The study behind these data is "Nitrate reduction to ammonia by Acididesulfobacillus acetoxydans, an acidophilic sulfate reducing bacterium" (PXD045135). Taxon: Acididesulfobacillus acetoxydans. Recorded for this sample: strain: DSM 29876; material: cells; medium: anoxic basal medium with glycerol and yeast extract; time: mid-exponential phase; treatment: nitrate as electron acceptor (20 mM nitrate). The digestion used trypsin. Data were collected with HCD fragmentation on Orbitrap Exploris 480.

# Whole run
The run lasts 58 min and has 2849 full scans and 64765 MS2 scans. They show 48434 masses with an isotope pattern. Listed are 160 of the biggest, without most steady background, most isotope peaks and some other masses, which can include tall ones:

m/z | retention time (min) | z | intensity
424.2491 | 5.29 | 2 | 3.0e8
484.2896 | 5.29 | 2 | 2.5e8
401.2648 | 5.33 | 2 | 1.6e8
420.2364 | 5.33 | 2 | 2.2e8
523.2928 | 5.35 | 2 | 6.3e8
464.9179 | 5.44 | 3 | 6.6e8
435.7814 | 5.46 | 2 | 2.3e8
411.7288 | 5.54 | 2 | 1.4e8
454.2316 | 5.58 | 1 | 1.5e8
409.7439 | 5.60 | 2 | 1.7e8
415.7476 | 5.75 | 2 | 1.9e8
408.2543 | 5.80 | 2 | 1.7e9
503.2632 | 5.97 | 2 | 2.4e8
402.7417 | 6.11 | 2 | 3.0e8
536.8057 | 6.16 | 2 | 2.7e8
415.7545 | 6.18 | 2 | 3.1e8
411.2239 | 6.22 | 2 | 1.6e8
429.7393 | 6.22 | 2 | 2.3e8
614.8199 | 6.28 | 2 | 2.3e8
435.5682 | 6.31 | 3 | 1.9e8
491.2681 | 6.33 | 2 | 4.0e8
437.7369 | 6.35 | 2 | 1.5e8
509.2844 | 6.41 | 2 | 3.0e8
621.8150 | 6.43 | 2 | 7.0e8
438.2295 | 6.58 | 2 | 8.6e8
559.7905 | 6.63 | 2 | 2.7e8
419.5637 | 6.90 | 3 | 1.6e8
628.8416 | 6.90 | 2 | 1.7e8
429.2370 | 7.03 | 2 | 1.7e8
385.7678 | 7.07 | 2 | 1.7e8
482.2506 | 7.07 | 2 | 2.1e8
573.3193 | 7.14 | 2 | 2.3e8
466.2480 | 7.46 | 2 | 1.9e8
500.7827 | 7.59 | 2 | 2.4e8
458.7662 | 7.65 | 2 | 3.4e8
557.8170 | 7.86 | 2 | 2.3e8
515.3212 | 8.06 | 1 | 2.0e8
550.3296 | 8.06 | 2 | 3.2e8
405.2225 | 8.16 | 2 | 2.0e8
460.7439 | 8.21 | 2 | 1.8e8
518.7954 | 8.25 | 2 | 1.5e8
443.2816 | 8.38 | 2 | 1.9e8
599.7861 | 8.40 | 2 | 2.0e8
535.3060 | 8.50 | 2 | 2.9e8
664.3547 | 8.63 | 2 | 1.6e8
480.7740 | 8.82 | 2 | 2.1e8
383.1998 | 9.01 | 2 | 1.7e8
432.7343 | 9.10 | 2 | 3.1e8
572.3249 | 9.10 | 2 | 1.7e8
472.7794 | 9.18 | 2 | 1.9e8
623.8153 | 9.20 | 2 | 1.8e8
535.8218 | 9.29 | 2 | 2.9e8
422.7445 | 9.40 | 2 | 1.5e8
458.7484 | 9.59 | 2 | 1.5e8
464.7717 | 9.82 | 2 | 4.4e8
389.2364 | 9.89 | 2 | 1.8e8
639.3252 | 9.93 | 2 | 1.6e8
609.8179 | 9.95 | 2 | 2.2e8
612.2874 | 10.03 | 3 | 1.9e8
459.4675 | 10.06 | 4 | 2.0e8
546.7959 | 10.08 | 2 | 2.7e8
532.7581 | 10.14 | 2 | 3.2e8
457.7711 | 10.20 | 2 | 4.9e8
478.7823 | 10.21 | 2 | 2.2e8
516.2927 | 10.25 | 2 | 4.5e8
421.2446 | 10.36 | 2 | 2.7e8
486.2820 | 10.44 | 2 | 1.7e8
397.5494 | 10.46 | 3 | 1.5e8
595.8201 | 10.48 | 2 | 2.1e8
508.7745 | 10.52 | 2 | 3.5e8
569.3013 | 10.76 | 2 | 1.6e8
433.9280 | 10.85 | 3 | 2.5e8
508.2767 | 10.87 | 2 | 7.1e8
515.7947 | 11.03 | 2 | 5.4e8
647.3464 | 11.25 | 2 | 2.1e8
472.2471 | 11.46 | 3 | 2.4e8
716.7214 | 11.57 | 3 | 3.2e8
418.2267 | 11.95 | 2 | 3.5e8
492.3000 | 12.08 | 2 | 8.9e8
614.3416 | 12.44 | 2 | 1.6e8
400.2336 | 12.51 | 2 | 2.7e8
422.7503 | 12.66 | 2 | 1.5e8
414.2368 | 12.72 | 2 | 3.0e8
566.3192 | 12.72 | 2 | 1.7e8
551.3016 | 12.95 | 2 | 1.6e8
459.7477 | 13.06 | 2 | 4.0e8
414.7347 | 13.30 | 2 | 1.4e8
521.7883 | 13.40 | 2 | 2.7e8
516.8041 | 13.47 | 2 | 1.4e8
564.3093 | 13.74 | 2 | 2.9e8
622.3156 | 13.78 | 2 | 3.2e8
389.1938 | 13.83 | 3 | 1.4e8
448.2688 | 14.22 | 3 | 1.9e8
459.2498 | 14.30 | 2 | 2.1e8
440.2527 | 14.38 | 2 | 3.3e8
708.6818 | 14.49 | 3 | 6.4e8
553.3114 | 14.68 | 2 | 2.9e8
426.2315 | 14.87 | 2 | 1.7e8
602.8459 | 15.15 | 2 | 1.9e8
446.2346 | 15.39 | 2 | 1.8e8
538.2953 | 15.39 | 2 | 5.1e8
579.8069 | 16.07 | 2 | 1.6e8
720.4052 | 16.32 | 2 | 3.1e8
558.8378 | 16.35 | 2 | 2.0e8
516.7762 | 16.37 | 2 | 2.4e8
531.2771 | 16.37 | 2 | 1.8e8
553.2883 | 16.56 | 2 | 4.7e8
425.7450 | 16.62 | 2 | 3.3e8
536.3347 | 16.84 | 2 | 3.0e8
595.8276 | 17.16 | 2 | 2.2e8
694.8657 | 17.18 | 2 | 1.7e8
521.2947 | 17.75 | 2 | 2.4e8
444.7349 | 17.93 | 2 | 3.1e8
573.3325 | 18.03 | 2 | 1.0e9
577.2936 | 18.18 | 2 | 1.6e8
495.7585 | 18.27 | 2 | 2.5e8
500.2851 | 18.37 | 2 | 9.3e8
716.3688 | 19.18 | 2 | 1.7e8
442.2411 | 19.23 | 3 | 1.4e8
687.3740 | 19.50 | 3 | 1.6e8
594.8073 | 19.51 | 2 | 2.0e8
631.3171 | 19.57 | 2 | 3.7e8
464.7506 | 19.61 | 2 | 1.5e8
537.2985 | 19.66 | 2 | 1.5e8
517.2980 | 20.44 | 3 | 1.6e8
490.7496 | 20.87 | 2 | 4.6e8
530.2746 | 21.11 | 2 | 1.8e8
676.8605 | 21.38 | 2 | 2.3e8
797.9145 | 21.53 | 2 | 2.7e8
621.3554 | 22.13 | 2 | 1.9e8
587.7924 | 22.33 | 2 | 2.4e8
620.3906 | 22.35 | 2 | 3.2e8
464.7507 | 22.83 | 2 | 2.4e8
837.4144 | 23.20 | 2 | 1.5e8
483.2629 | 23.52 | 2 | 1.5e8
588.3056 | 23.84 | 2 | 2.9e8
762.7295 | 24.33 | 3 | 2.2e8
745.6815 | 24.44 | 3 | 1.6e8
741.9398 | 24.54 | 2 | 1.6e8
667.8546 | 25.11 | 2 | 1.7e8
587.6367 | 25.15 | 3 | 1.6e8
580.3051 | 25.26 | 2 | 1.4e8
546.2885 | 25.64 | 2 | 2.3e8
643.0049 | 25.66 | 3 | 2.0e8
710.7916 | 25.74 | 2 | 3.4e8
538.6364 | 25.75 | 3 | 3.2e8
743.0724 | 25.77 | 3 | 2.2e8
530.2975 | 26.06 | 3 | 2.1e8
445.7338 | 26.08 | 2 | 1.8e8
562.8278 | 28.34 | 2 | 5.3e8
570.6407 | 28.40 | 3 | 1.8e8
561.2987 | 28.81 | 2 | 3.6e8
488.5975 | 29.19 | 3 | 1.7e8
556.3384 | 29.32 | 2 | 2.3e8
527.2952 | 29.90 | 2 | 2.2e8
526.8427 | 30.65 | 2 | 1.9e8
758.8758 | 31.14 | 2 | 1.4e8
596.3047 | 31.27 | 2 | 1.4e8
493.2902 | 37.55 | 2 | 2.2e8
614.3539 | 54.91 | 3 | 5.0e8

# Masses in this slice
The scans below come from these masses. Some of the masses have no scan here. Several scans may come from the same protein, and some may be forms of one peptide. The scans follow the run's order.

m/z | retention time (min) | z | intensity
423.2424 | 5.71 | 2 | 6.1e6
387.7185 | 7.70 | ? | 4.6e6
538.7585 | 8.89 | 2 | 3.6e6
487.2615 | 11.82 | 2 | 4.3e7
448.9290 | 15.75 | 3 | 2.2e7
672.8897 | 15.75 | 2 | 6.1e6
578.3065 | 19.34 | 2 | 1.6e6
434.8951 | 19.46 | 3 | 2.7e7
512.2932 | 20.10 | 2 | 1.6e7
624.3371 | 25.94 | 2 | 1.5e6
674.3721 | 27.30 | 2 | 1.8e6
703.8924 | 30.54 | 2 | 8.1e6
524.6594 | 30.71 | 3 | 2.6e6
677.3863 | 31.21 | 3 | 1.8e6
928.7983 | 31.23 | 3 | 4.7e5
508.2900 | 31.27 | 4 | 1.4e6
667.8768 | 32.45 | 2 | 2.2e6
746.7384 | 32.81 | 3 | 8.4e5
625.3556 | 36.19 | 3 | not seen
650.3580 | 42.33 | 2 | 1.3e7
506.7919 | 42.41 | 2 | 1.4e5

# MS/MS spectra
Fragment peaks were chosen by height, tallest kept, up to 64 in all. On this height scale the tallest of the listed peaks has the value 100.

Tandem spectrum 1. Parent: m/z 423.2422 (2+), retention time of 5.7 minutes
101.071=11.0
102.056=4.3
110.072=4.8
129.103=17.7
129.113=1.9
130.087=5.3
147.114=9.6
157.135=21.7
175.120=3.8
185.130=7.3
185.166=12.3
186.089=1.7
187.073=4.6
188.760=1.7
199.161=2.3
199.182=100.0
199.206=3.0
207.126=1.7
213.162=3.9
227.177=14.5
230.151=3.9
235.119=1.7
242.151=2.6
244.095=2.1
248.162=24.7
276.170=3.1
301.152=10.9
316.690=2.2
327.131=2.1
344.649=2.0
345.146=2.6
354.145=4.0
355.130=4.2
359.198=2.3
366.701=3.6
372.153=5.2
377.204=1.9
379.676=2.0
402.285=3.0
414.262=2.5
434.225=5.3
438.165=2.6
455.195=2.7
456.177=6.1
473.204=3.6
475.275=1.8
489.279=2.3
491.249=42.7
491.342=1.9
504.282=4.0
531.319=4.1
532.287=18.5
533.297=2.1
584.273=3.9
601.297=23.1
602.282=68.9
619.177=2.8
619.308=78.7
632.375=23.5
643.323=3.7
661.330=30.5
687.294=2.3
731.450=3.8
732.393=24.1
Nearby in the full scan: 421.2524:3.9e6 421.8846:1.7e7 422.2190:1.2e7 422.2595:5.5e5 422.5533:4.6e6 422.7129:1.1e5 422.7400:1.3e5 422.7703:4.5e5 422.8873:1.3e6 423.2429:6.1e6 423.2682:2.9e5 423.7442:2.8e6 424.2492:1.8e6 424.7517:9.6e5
Peak assignments: {"199.182": "a2", "619.308": "y6", "602.282": "y6-NH3", "491.249": "y5", "248.162": "y2", "732.393": "y7", "601.297": "y6-H2O", "129.103": "y1-H2O", "227.177": "b2", "101.071": "imm(Q)", "301.152": "y6-H2O²⁺", "147.114": "y1", "434.225": "y4", "130.087": "y1-NH3", "372.153": "int QGGE", "187.073": "int GE", "102.056": "imm(E)", "230.151": "y2-H2O", "366.701": "y7²⁺", "242.151": "int IQ", "359.198": "y3-H2O", "244.095": "int GGE", "377.204": "y3", "186.089": "int QG"}
Best hit: LIQGGETK 99%
From: Protein FixC (DEACI_2543, A0A8S0VXG4)

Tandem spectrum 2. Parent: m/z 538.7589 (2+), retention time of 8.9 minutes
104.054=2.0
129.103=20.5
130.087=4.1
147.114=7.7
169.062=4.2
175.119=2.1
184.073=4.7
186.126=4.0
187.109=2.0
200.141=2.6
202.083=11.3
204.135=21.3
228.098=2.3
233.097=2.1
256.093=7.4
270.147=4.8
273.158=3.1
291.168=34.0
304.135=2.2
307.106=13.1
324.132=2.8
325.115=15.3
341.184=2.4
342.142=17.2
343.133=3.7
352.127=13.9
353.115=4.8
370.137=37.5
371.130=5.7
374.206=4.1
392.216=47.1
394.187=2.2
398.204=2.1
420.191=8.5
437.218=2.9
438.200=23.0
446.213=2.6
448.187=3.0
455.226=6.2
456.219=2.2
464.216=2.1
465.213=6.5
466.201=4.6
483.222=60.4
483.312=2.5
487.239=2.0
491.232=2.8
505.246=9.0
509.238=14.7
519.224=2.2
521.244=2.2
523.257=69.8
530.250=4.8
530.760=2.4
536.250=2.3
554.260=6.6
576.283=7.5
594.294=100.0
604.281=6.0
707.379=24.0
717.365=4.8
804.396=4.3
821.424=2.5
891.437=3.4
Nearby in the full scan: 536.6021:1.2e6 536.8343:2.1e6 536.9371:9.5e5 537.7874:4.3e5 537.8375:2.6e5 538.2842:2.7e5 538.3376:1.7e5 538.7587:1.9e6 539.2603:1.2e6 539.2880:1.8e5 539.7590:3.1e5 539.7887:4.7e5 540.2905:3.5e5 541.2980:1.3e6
Peak assignments: {"594.294": "y6", "523.257": "y5", "483.222": "b5", "392.216": "y4", "370.137": "b4", "291.168": "y3", "707.379": "y7", "204.135": "y2", "129.103": "y1-H2O", "342.142": "a4", "352.127": "b4-H2O", "202.083": "int SN", "505.246": "y5-H2O", "147.114": "y1", "576.283": "y6-H2O", "256.093": "b3", "554.260": "b6", "465.213": "b5-H2O", "455.226": "a5", "530.250": "precursor-NH3²⁺", "353.115": "b4-NH3", "184.073": "int SN-H2O", "466.201": "b5-NH3", "804.396": "y8-NH3", "169.062": "b2", "130.087": "y1-NH3", "374.206": "y4-H2O", "186.126": "y2-H2O", "273.158": "y3-H2O", "446.213": "y9-NH3²⁺", "821.424": "y8", "228.098": "a3", "536.250": "b6-H2O", "304.135": "int AMT", "233.097": "int MT", "187.109": "y2-NH3", "104.054": "imm(M)"}
Best hit: (pyro)-EGSNLAMTSGK 75%; or something else 25%
From: Protein FixC (DEACI_2543, A0A8S0VXG4), if the peptide is right

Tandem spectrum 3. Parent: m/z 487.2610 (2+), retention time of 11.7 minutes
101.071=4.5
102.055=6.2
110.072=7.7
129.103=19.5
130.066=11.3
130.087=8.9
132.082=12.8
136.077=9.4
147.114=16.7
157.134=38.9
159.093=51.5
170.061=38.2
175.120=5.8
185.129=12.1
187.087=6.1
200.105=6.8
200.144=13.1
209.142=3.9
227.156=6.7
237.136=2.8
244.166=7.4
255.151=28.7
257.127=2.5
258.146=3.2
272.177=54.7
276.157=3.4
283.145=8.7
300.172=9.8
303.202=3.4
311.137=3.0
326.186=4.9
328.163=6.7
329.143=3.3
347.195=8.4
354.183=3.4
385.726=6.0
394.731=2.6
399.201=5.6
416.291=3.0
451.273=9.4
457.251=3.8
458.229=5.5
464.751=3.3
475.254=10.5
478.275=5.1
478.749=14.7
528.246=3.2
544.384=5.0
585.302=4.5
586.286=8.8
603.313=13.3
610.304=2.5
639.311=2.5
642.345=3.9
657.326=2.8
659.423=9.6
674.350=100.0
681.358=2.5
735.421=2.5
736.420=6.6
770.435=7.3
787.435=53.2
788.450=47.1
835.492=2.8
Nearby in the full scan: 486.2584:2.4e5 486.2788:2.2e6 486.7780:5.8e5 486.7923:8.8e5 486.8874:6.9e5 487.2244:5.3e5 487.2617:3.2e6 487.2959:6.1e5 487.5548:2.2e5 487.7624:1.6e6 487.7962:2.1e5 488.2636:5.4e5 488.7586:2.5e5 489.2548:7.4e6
Peak assignments: {"674.350": "y6", "272.177": "a2", "787.435": "y7", "159.093": "imm(W)", "129.103": "y1-H2O", "147.114": "y1", "478.749": "precursor-NH3²⁺", "603.313": "y5", "475.254": "y4", "300.172": "b2", "130.087": "y1-NH3", "586.286": "y5-NH3", "347.195": "y3", "200.105": "int AQ", "328.163": "int AQQ", "102.055": "imm(E)", "399.201": "int AQQA", "458.229": "y4-NH3", "585.302": "y5-H2O", "101.071": "imm(Q)", "276.157": "y2", "258.146": "y2-H2O", "657.326": "y6-NH3", "257.127": "int QQ", "610.304": "b5-NH3"}
Best hit: WLAQQAEK 99%
From: Protein FixC (DEACI_2543, A0A8S0VXG4)
Looks chimeric with: ALEDKLGVK (2+), giving b2 185.129, y3 303.202, y4 416.291, y5 544.384, y7 788.450

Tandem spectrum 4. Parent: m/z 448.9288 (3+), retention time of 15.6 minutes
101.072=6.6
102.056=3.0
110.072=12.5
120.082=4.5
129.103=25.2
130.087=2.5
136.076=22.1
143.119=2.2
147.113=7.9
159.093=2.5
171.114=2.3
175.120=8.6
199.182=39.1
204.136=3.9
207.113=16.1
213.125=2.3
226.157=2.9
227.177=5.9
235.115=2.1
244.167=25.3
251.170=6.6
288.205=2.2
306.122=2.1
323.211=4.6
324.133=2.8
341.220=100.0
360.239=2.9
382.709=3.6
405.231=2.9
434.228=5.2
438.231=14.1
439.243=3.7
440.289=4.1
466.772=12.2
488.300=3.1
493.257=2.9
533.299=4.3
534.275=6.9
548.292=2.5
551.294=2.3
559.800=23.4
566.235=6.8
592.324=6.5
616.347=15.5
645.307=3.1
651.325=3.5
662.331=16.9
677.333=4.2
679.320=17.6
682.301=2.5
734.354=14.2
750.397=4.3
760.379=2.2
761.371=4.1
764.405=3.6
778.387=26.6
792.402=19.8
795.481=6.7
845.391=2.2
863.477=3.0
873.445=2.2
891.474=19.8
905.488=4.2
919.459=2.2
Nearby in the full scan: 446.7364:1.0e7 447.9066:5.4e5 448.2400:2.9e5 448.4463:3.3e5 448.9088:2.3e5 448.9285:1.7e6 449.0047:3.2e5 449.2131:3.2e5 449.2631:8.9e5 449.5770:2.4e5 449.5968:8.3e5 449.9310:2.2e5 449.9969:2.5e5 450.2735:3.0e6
Peak assignments: {"341.220": "y3", "199.182": "a2", "244.167": "y2", "129.103": "y1-H2O", "559.800": "y11²⁺", "792.402": "b8", "616.347": "y12²⁺", "110.072": "imm(H)", "466.772": "y9²⁺", "147.113": "y1", "795.481": "y8", "227.177": "b2", "323.211": "y3-H2O", "905.488": "b9", "440.289": "y4", "764.405": "a8", "102.056": "imm(E)", "226.157": "y2-H2O", "324.133": "int GEH", "130.087": "y1-NH3", "171.114": "y3²⁺", "551.294": "y11-NH3²⁺", "306.122": "int GEH-H2O"}
Best hit: LLGEHGNALVPPK 99%
From: Methylthioribose-1-phosphate isomerase (mtnA, A0A8S0X6P2)

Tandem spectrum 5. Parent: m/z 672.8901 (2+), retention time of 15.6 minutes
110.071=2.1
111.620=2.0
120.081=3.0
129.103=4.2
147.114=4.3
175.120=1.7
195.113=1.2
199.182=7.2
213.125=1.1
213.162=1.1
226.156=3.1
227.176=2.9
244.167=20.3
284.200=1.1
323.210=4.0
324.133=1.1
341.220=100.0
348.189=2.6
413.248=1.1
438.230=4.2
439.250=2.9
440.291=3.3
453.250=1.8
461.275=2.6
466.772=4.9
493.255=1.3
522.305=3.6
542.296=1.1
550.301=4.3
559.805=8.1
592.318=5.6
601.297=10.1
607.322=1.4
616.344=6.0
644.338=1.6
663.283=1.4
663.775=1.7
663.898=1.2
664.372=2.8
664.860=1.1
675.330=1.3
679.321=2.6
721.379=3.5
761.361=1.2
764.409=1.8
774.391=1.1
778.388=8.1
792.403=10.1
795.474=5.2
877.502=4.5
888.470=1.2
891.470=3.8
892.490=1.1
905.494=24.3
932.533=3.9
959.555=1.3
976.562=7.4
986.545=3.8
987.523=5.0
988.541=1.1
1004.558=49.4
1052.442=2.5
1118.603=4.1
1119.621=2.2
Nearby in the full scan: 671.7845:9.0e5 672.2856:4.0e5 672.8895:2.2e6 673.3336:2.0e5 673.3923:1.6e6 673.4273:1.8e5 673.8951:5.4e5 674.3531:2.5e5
The same neutral mass as scan 4, at another charge and at about the same time. The peaks in common include scan 4's y1, y2, y3, y4, y8, y9²⁺, y11²⁺ and y12²⁺.
Peak assignments: {"341.220": "y3", "1004.558": "b10", "905.494": "b9", "244.167": "y2", "792.403": "b8", "559.805": "y11²⁺", "976.562": "a10", "199.182": "a2", "616.344": "y12²⁺", "795.474": "y8", "987.523": "b10-NH3", "466.772": "y9²⁺", "550.301": "b5", "147.114": "y1", "129.103": "y1-H2O", "1118.603": "y11", "323.210": "y3-H2O", "932.533": "y9", "986.545": "b10-H2O", "522.305": "a5", "440.291": "y4", "226.156": "y2-H2O", "227.176": "b2", "664.372": "precursor-NH3²⁺", "110.071": "imm(H)", "764.409": "a8", "453.250": "b9²⁺", "607.322": "b6", "888.470": "b9-NH3", "195.113": "int PP", "284.200": "b3", "542.296": "b11-H2O²⁺", "324.133": "int GEH", "213.162": "int LV", "774.391": "b8-H2O"}
Best hit: LLGEHGNALVPPK 99%
From: Methylthioribose-1-phosphate isomerase (mtnA, A0A8S0X6P2)

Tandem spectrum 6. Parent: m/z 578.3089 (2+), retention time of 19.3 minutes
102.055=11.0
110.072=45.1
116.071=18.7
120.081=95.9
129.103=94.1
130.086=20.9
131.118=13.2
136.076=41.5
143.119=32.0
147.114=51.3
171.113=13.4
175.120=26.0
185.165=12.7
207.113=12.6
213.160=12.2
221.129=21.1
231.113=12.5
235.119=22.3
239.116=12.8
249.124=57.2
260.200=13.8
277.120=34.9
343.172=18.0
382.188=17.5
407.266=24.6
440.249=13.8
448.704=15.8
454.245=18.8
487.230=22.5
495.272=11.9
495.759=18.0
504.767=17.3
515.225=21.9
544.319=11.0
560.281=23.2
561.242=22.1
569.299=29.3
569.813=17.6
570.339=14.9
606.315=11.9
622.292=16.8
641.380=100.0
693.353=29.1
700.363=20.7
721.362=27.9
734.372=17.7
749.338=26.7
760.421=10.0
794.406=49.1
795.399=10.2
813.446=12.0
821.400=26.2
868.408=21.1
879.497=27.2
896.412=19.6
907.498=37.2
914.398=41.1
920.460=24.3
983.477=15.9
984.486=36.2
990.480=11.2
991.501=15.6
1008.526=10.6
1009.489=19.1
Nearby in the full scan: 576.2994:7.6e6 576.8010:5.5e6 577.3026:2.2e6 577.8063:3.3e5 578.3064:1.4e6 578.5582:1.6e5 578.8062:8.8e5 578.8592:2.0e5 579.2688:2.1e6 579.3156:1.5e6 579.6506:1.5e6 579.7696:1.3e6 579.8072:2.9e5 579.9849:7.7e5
Peak assignments: {"641.380": "y5", "120.081": "imm(F)", "129.103": "y1-H2O", "249.124": "a2", "147.114": "y1", "110.072": "imm(H)", "277.120": "b2", "569.299": "precursor-H2O²⁺", "879.497": "y7", "749.338": "b6", "407.266": "y3", "487.230": "a4", "235.119": "int HP", "515.225": "b4", "868.408": "a7", "130.086": "y1-NH3", "896.412": "b7", "1009.489": "b8", "495.759": "y8-H2O²⁺", "382.188": "int PHF", "504.767": "y8²⁺", "448.704": "b7²⁺", "991.501": "y8-NH3", "260.200": "y2", "440.249": "y7²⁺", "239.116": "int TH", "495.272": "int PHFL", "102.055": "imm(E)", "544.319": "y4", "1008.526": "y8"}
Best hit: FETHPHFLK 90%
From: Protein FixC (DEACI_2543, A0A8S0VXG4)

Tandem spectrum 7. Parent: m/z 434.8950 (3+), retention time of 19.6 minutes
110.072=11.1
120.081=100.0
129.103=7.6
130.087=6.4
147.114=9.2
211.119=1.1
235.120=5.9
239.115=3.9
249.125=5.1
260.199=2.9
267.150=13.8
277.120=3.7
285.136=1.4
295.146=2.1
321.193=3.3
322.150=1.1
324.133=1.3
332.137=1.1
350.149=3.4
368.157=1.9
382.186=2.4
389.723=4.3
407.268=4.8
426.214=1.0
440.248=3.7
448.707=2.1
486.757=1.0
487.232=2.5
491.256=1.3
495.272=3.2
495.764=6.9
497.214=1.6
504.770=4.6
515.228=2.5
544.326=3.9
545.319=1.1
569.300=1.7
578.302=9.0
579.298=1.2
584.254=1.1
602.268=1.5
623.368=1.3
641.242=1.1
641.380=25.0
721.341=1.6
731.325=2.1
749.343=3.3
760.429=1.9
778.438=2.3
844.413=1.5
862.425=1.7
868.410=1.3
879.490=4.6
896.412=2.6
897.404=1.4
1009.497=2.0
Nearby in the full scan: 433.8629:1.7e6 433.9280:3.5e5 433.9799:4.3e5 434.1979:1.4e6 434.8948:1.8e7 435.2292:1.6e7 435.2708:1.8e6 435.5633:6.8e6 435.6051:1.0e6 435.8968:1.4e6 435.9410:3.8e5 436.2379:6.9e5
Against scan 6, this peptide measures about 147.06 Da heavier. Shared peaks include scan 6's y1, y2, y3, y4, y5, y7, y7²⁺ and y8²⁺. Moved by the same mass: that scan's b6 to 896.412 (b7 here).
Peak assignments: {"120.081": "imm(F)", "641.380": "y5", "267.150": "a2", "110.072": "imm(H)", "147.114": "y1", "578.302": "y9²⁺", "129.103": "y1-H2O", "495.764": "y8-H2O²⁺", "130.087": "y1-NH3", "235.120": "int HP", "249.125": "int FE-CO", "407.268": "y3", "879.490": "y7", "504.770": "y8²⁺", "389.723": "y6²⁺", "544.326": "y4", "239.115": "int TH", "440.248": "y7²⁺", "277.120": "int FE", "350.149": "int ETH-H2O", "321.193": "y5²⁺", "495.272": "int PHFL", "260.199": "y2", "896.412": "b7", "515.228": "int FETH", "382.186": "int PHF", "778.438": "y6", "448.707": "b7²⁺", "295.146": "b2", "368.157": "int ETH", "569.300": "y9-H2O²⁺", "285.136": "int HF", "868.410": "a7", "211.119": "int TH-CO"}
Best hit: FFETHPHFLK 99%
From: Protein FixC (DEACI_2543, A0A8S0VXG4)

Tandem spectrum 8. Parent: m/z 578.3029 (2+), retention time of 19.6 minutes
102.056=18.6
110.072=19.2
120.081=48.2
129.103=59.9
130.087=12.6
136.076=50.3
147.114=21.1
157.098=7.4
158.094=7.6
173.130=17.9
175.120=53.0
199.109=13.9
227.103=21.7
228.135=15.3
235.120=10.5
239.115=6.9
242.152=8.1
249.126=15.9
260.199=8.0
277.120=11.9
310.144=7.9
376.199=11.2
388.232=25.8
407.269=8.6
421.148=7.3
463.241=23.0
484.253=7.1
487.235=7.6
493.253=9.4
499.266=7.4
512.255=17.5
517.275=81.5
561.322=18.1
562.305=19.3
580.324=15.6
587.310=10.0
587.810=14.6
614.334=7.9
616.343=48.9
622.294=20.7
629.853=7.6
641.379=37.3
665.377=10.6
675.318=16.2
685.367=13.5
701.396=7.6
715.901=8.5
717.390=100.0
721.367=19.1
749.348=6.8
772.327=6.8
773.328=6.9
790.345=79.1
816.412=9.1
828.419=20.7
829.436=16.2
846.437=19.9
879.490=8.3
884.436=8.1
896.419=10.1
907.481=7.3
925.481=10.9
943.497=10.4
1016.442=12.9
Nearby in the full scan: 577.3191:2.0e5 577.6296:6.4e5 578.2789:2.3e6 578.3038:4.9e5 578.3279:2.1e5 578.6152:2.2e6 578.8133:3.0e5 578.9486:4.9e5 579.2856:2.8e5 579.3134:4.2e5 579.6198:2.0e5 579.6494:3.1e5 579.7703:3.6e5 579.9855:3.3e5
The same precursor as scan 6 and at about the same time. Recurring here: scan 6's b2, b6, b7, y1, y2, y3, y5 and y7.
Peak assignments: {"129.103": "y1-H2O", "120.081": "imm(F)", "641.379": "y5", "147.114": "y1", "110.072": "imm(H)", "102.056": "imm(E)", "249.126": "a2", "130.087": "y1-NH3", "277.120": "b2", "896.419": "b7", "407.269": "y3", "879.490": "y7", "260.199": "y2", "749.348": "b6"}
Best hit: FETHPHFLK 75%; or something else 25%
From: Protein FixC (DEACI_2543, A0A8S0VXG4), if the peptide is right

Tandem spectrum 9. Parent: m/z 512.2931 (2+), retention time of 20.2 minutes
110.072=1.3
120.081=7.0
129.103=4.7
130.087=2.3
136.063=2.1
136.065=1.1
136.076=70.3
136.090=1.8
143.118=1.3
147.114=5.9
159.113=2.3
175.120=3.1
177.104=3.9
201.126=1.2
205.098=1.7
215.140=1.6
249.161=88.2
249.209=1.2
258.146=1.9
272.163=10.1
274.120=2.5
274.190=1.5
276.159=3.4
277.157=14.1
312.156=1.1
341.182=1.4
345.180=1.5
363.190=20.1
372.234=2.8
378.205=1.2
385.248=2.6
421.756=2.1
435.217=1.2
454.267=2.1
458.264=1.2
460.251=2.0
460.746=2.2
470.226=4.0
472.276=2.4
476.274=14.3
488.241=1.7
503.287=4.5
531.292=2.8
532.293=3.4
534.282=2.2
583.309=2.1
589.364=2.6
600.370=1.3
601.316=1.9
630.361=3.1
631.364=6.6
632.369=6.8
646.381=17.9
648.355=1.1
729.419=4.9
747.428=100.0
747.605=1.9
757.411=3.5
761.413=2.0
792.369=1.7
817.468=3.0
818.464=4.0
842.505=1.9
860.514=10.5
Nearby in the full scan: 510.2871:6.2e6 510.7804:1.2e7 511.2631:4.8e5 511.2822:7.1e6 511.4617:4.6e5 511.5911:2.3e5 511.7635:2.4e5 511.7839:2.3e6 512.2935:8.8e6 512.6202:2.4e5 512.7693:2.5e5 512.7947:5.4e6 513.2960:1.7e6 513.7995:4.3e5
Peak assignments: {"747.428": "y7", "249.161": "a2", "136.076": "imm(Y)", "363.190": "y3", "646.381": "y6", "476.274": "y4", "277.157": "b2", "860.514": "y8", "272.163": "int ITG", "147.114": "y1", "729.419": "y7-H2O", "129.103": "y1-H2O", "503.287": "precursor-H2O²⁺", "276.159": "y2", "385.248": "int ITGI", "589.364": "y5", "130.087": "y1-NH3", "421.756": "y8-H2O²⁺", "258.146": "y2-H2O", "842.505": "y8-H2O", "215.140": "int IT", "345.180": "y3-H2O", "201.126": "int IS", "458.264": "y4-H2O", "378.205": "b3"}
Best hit: YITGIISEK 99%
From: Methylthioribose-1-phosphate isomerase (mtnA, A0A8S0X6P2)

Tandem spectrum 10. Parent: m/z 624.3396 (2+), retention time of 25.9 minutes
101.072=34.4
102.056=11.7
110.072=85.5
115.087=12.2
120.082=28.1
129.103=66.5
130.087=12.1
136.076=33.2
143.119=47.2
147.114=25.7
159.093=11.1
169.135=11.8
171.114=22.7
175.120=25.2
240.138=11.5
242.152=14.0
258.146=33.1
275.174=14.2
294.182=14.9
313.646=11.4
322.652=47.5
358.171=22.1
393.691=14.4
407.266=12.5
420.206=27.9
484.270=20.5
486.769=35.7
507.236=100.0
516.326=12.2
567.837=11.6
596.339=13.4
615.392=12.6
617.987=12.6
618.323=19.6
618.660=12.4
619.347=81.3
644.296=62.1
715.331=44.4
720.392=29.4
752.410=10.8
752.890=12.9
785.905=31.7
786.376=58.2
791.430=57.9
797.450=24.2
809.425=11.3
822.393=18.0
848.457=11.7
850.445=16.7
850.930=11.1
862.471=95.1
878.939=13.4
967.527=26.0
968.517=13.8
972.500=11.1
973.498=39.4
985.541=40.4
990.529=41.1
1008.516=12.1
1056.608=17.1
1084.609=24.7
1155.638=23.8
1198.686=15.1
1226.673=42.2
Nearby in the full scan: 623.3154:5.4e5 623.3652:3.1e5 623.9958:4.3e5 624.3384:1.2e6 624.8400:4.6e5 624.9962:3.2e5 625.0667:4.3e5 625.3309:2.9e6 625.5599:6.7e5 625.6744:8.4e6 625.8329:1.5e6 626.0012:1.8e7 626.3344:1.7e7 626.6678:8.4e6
Peak assignments: {"862.471": "y8", "619.347": "y5", "129.103": "y1-H2O", "791.430": "y7", "990.529": "y9", "973.498": "y9-NH3", "486.769": "y9-H2O²⁺", "101.072": "imm(Q)", "258.146": "b3", "720.392": "y6", "120.082": "imm(F)", "147.114": "y1", "294.182": "y2", "407.266": "y3", "130.087": "y1-NH3", "240.138": "b3-H2O"}
Best hit: SGIQAATPDLFK 99%
From: Prephenate dehydrogenase (DEACI_2592, A0A8S0X5Y1)
Looks chimeric with: GLLERIDTSVAAHSGMGR (3+), giving b2 171.114, y1 175.120, y4 420.206, y5 507.236, y6 644.296, y7 715.331, b7 797.450, b9 985.541, b10 1084.609, b11 1155.638, b12 1226.673

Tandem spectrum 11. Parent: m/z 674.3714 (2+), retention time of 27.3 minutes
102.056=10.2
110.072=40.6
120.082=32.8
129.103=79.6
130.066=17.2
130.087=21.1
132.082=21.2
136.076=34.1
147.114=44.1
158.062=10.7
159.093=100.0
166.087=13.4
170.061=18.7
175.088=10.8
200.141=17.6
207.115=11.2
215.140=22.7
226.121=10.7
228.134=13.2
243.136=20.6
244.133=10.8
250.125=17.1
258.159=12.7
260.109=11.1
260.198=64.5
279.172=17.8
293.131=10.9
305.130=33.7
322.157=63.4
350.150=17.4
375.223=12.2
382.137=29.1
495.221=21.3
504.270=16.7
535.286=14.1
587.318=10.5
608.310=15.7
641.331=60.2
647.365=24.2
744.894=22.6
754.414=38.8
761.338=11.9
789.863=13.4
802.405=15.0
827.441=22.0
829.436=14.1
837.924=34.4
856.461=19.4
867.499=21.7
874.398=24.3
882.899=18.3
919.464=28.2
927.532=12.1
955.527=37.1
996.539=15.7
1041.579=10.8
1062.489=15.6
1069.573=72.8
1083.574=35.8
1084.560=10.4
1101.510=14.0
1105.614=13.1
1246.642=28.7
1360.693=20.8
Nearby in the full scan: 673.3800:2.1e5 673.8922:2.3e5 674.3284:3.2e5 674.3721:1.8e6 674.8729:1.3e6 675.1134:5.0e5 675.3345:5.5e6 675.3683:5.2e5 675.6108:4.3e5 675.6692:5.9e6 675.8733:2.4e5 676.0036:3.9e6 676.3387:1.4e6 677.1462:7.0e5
Peak assignments: {"1069.573": "b10", "955.527": "b9", "120.082": "imm(F)", "215.140": "a2", "243.136": "b2", "856.461": "b8", "279.172": "y2", "535.286": "b10²⁺", "166.087": "y1", "1105.614": "y10", "927.532": "a9", "1041.579": "a10", "587.318": "b5", "102.056": "imm(E)"}
Best hit: LESTRPTAVNLF 99%
From: Methylthioribose-1-phosphate isomerase (mtnA, A0A8S0X6P2)

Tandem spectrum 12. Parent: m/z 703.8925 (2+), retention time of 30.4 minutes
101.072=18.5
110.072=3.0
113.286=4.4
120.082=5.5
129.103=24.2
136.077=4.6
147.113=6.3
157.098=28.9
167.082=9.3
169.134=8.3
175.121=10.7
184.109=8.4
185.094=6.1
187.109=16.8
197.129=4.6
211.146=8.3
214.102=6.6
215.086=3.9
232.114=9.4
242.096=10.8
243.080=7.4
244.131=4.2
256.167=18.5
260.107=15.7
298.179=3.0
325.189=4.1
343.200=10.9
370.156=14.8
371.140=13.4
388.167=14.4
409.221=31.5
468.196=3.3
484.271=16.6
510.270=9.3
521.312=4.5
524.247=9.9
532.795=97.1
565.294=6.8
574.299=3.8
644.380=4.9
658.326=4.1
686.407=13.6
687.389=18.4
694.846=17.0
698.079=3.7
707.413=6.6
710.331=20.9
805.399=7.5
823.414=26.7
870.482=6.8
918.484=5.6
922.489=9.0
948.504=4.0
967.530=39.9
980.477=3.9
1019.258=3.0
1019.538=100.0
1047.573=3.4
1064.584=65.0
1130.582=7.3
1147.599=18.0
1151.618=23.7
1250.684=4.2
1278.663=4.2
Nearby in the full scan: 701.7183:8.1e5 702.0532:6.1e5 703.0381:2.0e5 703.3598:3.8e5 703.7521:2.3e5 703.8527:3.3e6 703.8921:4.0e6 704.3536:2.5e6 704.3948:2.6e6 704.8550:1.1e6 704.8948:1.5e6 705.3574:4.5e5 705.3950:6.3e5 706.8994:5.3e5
Peak assignments: {"532.795": "y9²⁺", "1064.584": "y9", "967.530": "y8", "157.098": "b2", "129.103": "a2", "1151.618": "y10", "256.167": "b3", "187.109": "int VS", "484.271": "y8²⁺", "343.200": "b4", "167.082": "int SP-H2O", "870.482": "y7", "707.413": "y6", "147.113": "y1", "185.094": "int SP", "120.082": "imm(F)", "136.077": "imm(Y)", "521.312": "y4", "1250.684": "y11", "658.326": "int PPYSVN", "325.189": "b4-H2O"}
Best hit: GVVSPPYSVNFLK 99%
From: Methylthioribose-1-phosphate isomerase (mtnA, A0A8S0X6P2)
Looks chimeric with: QMQPVLWDYRA (2+), giving b2 260.107, b3 388.167, y3 409.221, y4 524.247, y5 710.331, y6 823.414, y7 922.489, y8 1019.538, y9 1147.599

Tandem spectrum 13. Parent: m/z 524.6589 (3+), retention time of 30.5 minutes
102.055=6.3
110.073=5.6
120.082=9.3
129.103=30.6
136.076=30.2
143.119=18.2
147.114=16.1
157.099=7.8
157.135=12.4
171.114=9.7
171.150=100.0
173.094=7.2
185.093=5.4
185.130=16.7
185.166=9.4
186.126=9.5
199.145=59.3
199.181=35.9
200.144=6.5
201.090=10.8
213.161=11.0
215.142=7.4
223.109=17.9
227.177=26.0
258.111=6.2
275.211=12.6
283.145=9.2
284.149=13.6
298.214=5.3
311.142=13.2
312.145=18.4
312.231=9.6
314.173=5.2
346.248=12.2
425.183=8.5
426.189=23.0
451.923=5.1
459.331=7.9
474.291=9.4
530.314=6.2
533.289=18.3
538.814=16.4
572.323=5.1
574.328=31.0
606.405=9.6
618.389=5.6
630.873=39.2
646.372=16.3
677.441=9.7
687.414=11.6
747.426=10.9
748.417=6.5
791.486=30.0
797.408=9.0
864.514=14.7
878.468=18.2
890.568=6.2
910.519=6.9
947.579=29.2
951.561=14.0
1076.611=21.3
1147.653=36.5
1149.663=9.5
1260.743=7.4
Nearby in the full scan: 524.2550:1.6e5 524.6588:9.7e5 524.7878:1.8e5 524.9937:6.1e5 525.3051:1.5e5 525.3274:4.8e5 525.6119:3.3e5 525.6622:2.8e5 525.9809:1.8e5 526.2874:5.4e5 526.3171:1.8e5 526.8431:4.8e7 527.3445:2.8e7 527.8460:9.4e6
Peak assignments: {"171.150": "a2", "199.145": "b2", "630.873": "y12²⁺", "1147.653": "y11", "199.181": "int IL-CO", "574.328": "y11²⁺", "129.103": "y1-H2O", "791.486": "y7", "947.579": "y9", "227.177": "int IL", "1076.611": "y10", "185.130": "int LA", "538.814": "y10²⁺", "147.114": "y1", "275.211": "y2", "157.135": "int LA-CO", "346.248": "y3", "687.414": "y13²⁺", "213.161": "int VI", "201.090": "int AE", "677.441": "y6", "312.231": "b3", "606.405": "y5", "185.166": "int VI-CO", "474.291": "y9²⁺", "120.082": "imm(F)", "459.331": "y4", "157.099": "int GV", "1260.743": "y12", "173.094": "int AE-CO", "102.055": "imm(E)", "258.111": "int AEG", "298.214": "int ILA", "314.173": "int LAE"}
Best hit: VVILAEGVNAFIAKK 99%
From: Protein FixC (DEACI_2543, A0A8S0VXG4)
Looks chimeric with: AVMTLLMGGR (2+), giving b2 171.114, y5 533.289, y6 646.372, y7 747.426, y8 878.468

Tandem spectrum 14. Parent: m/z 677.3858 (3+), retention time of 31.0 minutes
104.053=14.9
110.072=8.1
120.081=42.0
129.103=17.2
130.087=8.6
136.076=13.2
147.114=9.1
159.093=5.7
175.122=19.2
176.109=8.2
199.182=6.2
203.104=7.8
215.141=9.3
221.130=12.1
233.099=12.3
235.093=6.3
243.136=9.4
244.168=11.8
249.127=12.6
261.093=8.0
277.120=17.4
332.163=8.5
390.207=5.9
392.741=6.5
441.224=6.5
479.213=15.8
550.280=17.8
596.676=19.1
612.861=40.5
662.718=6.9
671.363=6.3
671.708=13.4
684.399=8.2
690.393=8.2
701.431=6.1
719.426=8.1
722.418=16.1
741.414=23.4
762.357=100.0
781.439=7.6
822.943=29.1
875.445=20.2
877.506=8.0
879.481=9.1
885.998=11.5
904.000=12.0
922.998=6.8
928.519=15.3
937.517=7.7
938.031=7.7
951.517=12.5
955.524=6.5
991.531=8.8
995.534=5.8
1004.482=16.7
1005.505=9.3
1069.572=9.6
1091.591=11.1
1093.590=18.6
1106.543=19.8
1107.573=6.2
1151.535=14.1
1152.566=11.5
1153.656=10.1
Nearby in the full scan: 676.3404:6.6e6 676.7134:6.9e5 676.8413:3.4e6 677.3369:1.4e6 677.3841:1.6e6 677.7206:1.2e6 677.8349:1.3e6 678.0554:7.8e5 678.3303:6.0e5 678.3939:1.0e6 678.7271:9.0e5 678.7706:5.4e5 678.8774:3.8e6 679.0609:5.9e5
Compared with scan 11, the neutral mass is about 682.41 Da heavier. The peaks in common include scan 11's b2, b9 and b10.
Peak assignments: {"120.081": "imm(F)", "175.122": "y1", "596.676": "y15³⁺", "722.418": "y12²⁺", "928.519": "b16²⁺", "671.708": "precursor-NH3³⁺", "885.998": "y15-NH3²⁺", "1069.572": "b10", "243.136": "b2", "215.141": "a2", "684.399": "y5-NH3", "937.517": "b9-H2O", "955.524": "b9", "701.431": "y5", "159.093": "imm(W)"}
Best hit: LESTRPTAVNLFWALRR 90%
From: Methylthioribose-1-phosphate isomerase (mtnA, A0A8S0X6P2)

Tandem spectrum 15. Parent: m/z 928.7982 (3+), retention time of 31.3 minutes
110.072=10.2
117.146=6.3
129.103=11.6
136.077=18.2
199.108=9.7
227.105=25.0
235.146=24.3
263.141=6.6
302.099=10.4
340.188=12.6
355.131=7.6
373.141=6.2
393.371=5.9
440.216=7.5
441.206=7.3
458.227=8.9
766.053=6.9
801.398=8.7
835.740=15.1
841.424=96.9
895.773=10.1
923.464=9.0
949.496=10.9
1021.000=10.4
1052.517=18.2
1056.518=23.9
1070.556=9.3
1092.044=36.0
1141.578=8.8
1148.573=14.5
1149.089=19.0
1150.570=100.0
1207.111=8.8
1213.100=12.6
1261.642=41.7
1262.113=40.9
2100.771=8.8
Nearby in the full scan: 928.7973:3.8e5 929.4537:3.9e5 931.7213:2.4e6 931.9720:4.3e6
Peak assignments: {"841.424": "b8-NH3", "1261.642": "y22²⁺", "1092.044": "y19²⁺", "227.105": "int PE", "235.146": "a2", "1056.518": "y18²⁺", "136.077": "imm(Y)", "1148.573": "y20²⁺", "340.188": "int PEI", "1213.100": "y21²⁺", "1021.000": "y17²⁺", "110.072": "imm(H)", "895.773": "y23³⁺", "199.108": "int PE-CO", "263.141": "b2"}
Best hit: VYPEIAANAMHLYFTADETSKKER 90%
From: Protein FixC (DEACI_2543, A0A8S0VXG4)

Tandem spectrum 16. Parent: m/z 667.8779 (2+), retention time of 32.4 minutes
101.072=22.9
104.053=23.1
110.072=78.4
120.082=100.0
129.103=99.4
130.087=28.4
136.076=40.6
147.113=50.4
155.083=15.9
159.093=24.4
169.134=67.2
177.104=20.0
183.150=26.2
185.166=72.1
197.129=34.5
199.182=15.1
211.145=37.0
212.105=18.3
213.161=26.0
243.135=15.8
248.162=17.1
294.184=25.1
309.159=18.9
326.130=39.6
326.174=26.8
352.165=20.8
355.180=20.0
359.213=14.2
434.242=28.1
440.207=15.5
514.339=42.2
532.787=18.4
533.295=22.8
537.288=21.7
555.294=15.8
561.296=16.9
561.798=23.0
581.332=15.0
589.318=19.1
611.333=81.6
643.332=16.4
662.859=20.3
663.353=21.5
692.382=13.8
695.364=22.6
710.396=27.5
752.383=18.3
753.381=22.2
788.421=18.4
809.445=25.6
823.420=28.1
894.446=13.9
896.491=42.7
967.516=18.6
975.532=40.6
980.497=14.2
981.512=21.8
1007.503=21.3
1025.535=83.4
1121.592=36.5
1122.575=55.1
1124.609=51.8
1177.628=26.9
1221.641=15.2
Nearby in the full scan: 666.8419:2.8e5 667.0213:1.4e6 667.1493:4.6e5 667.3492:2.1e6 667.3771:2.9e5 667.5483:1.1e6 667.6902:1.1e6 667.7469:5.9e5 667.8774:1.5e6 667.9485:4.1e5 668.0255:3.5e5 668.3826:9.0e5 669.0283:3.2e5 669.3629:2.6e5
Peak assignments: {"129.103": "y1-H2O", "1025.535": "y8", "611.333": "y10²⁺", "1124.609": "y9", "147.113": "y1", "896.491": "y7", "136.076": "imm(Y)", "211.145": "b2", "130.087": "y1-NH3", "434.242": "y3", "710.396": "y5", "326.174": "int PVE", "183.150": "a2", "159.093": "imm(W)", "788.421": "b7", "248.162": "y2", "692.382": "y5-H2O"}
Best hit: LPVESVYLWTK 99%
From: Methylthioribose-1-phosphate isomerase (mtnA, A0A8S0X6P2)
Looks chimeric with: MGHIELAAPVSHIWYFK (3+), giving y2 294.184, b3 326.130, b7 752.383, b8 823.420, y7 980.497

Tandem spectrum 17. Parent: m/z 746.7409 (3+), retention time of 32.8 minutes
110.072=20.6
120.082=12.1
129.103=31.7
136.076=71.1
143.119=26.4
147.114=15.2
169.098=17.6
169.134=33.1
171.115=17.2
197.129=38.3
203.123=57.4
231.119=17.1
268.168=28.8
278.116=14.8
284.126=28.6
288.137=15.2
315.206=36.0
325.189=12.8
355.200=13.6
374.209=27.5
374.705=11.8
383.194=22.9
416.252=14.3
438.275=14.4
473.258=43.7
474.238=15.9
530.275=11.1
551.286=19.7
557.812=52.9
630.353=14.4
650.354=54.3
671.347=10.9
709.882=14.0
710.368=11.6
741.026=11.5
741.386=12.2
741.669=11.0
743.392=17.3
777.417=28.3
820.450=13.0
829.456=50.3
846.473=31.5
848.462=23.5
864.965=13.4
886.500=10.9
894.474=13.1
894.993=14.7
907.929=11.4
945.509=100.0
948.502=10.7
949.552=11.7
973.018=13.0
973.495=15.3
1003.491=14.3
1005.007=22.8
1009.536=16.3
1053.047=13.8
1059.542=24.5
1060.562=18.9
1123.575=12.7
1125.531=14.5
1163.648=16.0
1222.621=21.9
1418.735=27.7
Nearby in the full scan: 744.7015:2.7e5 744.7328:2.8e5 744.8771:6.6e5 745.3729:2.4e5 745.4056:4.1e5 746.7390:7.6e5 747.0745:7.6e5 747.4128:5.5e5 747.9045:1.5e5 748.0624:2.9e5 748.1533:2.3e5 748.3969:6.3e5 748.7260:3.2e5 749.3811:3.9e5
Peak assignments: {"945.509": "y9", "136.076": "imm(Y)", "473.258": "y9²⁺", "315.206": "y3", "129.103": "y1-H2O", "268.168": "b3", "284.126": "int PAD", "777.417": "y7", "1418.735": "y13", "143.119": "a2", "1059.542": "y10", "848.462": "y8", "383.194": "int PADV", "1222.621": "y11", "551.286": "int PVAPAD", "171.115": "b2", "474.238": "int PVYN", "147.114": "y1", "630.353": "y6", "438.275": "b5", "416.252": "y4", "709.882": "y13²⁺", "820.450": "b9", "120.082": "imm(F)", "530.275": "y10²⁺"}
Best hit: GIPVAPADVPVYNPAFDVTPAK 99%
From: Methylthioribose-1-phosphate isomerase (mtnA, A0A8S0X6P2)

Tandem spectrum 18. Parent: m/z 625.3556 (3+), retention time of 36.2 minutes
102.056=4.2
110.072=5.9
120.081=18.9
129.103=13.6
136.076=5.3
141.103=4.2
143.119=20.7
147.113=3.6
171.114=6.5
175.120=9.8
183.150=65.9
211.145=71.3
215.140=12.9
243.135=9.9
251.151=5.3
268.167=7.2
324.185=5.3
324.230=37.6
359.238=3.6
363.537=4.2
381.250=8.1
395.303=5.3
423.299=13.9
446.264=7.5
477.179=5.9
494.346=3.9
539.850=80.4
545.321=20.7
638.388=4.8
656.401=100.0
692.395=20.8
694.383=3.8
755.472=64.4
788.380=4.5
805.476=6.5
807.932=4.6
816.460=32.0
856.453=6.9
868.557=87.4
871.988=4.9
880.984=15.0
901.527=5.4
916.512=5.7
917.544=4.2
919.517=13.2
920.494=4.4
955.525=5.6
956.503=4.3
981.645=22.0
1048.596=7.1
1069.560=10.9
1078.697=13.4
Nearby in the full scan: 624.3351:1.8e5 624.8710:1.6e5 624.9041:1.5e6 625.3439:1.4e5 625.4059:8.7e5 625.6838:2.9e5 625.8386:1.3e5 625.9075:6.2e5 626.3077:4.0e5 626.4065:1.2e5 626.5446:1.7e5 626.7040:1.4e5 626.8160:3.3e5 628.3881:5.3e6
Relative to scan 14, this peptide measures about 156.09 Da lighter. Recurring here: scan 14's b2, b9, b10 and y1.
Peak assignments: {"816.460": "y14²⁺", "692.395": "y5", "545.321": "y4", "120.081": "imm(F)", "880.984": "y15²⁺", "919.517": "y7", "215.140": "a2", "1069.560": "b10", "243.135": "b2", "175.120": "y1", "856.453": "b8", "805.476": "y6", "955.525": "b9", "871.988": "y15-H2O²⁺", "102.056": "imm(E)", "359.238": "y3"}
Best hit: LESTRPTAVNLFWALR 99%
From: Methylthioribose-1-phosphate isomerase (mtnA, A0A8S0X6P2)
Looks chimeric with: GIPLIVPIGLEK (2+), giving y1 147.113, b2 171.114, b3 268.167, b4 381.250, y4 446.264, y6 656.401, y7 755.472, y8 868.557, y9 981.645, y10 1078.697

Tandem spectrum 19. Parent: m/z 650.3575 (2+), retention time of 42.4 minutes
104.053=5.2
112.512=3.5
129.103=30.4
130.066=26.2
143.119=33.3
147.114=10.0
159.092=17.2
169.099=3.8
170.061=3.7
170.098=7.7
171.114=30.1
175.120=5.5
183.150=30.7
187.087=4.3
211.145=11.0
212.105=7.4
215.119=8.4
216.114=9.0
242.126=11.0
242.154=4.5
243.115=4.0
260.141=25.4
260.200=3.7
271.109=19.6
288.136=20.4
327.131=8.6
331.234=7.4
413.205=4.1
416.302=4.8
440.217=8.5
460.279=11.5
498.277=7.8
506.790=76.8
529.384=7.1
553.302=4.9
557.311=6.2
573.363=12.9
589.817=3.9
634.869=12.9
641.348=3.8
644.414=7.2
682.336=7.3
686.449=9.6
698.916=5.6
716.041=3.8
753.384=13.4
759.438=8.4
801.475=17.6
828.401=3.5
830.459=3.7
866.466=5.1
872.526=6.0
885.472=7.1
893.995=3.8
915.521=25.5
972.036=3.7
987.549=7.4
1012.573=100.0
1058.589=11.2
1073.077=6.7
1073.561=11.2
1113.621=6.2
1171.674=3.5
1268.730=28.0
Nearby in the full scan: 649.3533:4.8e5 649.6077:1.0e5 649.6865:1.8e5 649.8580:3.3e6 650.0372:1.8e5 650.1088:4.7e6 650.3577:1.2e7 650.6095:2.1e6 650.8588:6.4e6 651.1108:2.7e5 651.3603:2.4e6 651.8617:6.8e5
Peak assignments: {"1012.573": "y9", "506.790": "y9²⁺", "129.103": "y1-H2O", "915.521": "y8", "260.141": "a2", "288.136": "b2", "801.475": "y7", "159.092": "imm(W)", "573.363": "y5", "460.279": "y4", "147.114": "y1", "686.449": "y6", "327.131": "int PND", "440.217": "int PNDL", "498.277": "y9-NH3²⁺", "212.105": "int PN", "331.234": "y3", "557.311": "y10²⁺", "1113.621": "y10", "553.302": "int PNDLL", "641.348": "precursor-H2O²⁺", "260.200": "y2"}
Best hit: WTPNDLLEALK 99%
From: Protein FixC (DEACI_2543, A0A8S0VXG4)
Looks chimeric with: GLAPLSDGVQMMKPIADLDDLLKR (4+), giving b2 171.114, y1 175.120, b3 242.154, y3 416.302, y4 529.384, y5 644.414, y6 759.438, y7 872.526, y8 987.549, y9 1058.589, y10 1171.674, y11 1268.730

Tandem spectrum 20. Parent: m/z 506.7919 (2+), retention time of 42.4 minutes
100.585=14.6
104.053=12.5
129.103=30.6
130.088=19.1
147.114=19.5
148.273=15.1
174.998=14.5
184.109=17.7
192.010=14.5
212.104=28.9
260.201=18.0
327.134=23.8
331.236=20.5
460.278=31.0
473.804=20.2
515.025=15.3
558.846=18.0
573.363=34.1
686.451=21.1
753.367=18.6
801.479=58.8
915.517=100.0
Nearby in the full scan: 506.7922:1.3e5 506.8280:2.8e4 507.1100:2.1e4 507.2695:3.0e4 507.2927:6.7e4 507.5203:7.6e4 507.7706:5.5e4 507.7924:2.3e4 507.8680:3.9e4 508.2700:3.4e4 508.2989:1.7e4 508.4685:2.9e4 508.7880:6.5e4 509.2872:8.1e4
Against scan 19, the neutral mass is about 287.13 Da lighter. Shared peaks include scan 19's y1, y2, y3, y4, y5, y6, y7 and y8.
Peak assignments: {"915.517": "y8", "801.479": "y7", "573.363": "y5", "460.278": "y4", "129.103": "y1-H2O", "212.104": "b2", "327.134": "b3", "686.451": "y6", "331.236": "y3", "147.114": "y1", "130.088": "y1-NH3", "753.367": "b7", "260.201": "y2", "184.109": "a2"}
Best hit: PNDLLEALK 99%
From: Protein FixC (DEACI_2543, A0A8S0VXG4)

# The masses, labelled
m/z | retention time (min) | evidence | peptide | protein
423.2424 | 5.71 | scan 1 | LIQGGETK | Protein FixC (A0A8S0VXG4)
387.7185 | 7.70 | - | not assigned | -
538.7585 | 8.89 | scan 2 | (pyro)-EGSNLAMTSGK (uncertain) | Protein FixC (A0A8S0VXG4), if the peptide is right
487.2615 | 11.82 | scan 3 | WLAQQAEK | Protein FixC (A0A8S0VXG4)
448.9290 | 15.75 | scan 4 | LLGEHGNALVPPK | mtnA
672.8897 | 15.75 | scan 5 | LLGEHGNALVPPK | mtnA
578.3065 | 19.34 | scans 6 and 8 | FETHPHFLK | Protein FixC (A0A8S0VXG4)
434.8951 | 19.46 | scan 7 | FFETHPHFLK | Protein FixC (A0A8S0VXG4)
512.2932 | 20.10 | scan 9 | YITGIISEK | mtnA
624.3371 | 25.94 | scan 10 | SGIQAATPDLFK | Prephenate dehydrogenase (A0A8S0X5Y1)
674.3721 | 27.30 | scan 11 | LESTRPTAVNLF | mtnA
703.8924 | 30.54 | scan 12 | GVVSPPYSVNFLK | mtnA
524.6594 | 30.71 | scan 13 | VVILAEGVNAFIAKK | Protein FixC (A0A8S0VXG4)
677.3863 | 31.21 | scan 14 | LESTRPTAVNLFWALRR | mtnA
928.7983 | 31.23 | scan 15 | VYPEIAANAMHLYFTADETSKKER | Protein FixC (A0A8S0VXG4)
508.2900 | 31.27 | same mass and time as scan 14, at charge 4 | LESTRPTAVNLFWALRR | mtnA
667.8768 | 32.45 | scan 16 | LPVESVYLWTK | mtnA
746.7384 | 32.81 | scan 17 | GIPVAPADVPVYNPAFDVTPAK | mtnA
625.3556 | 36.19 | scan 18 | LESTRPTAVNLFWALR | mtnA
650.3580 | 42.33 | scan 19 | WTPNDLLEALK | Protein FixC (A0A8S0VXG4)
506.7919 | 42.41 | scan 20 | PNDLLEALK | Protein FixC (A0A8S0VXG4)

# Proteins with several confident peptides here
- Scans 1, 3, 6, 7, 13, 15, 19 and 20: 8 peptides of Protein FixC (DEACI_2543, A0A8S0VXG4). These scans cover residues 111-118, 155-169, 249-259, 267-274 and 368-401 of its 431 residues. Scans 2 and 8 may belong here too.
- Scans 4, 5, 9, 11, 12, 14, 16, 17 and 18: 8 peptides of Methylthioribose-1-phosphate isomerase (mtnA, A0A8S0X6P2). These scans cover residues 19-29, 82-98, 136-148 and 297-340 of its 346 residues.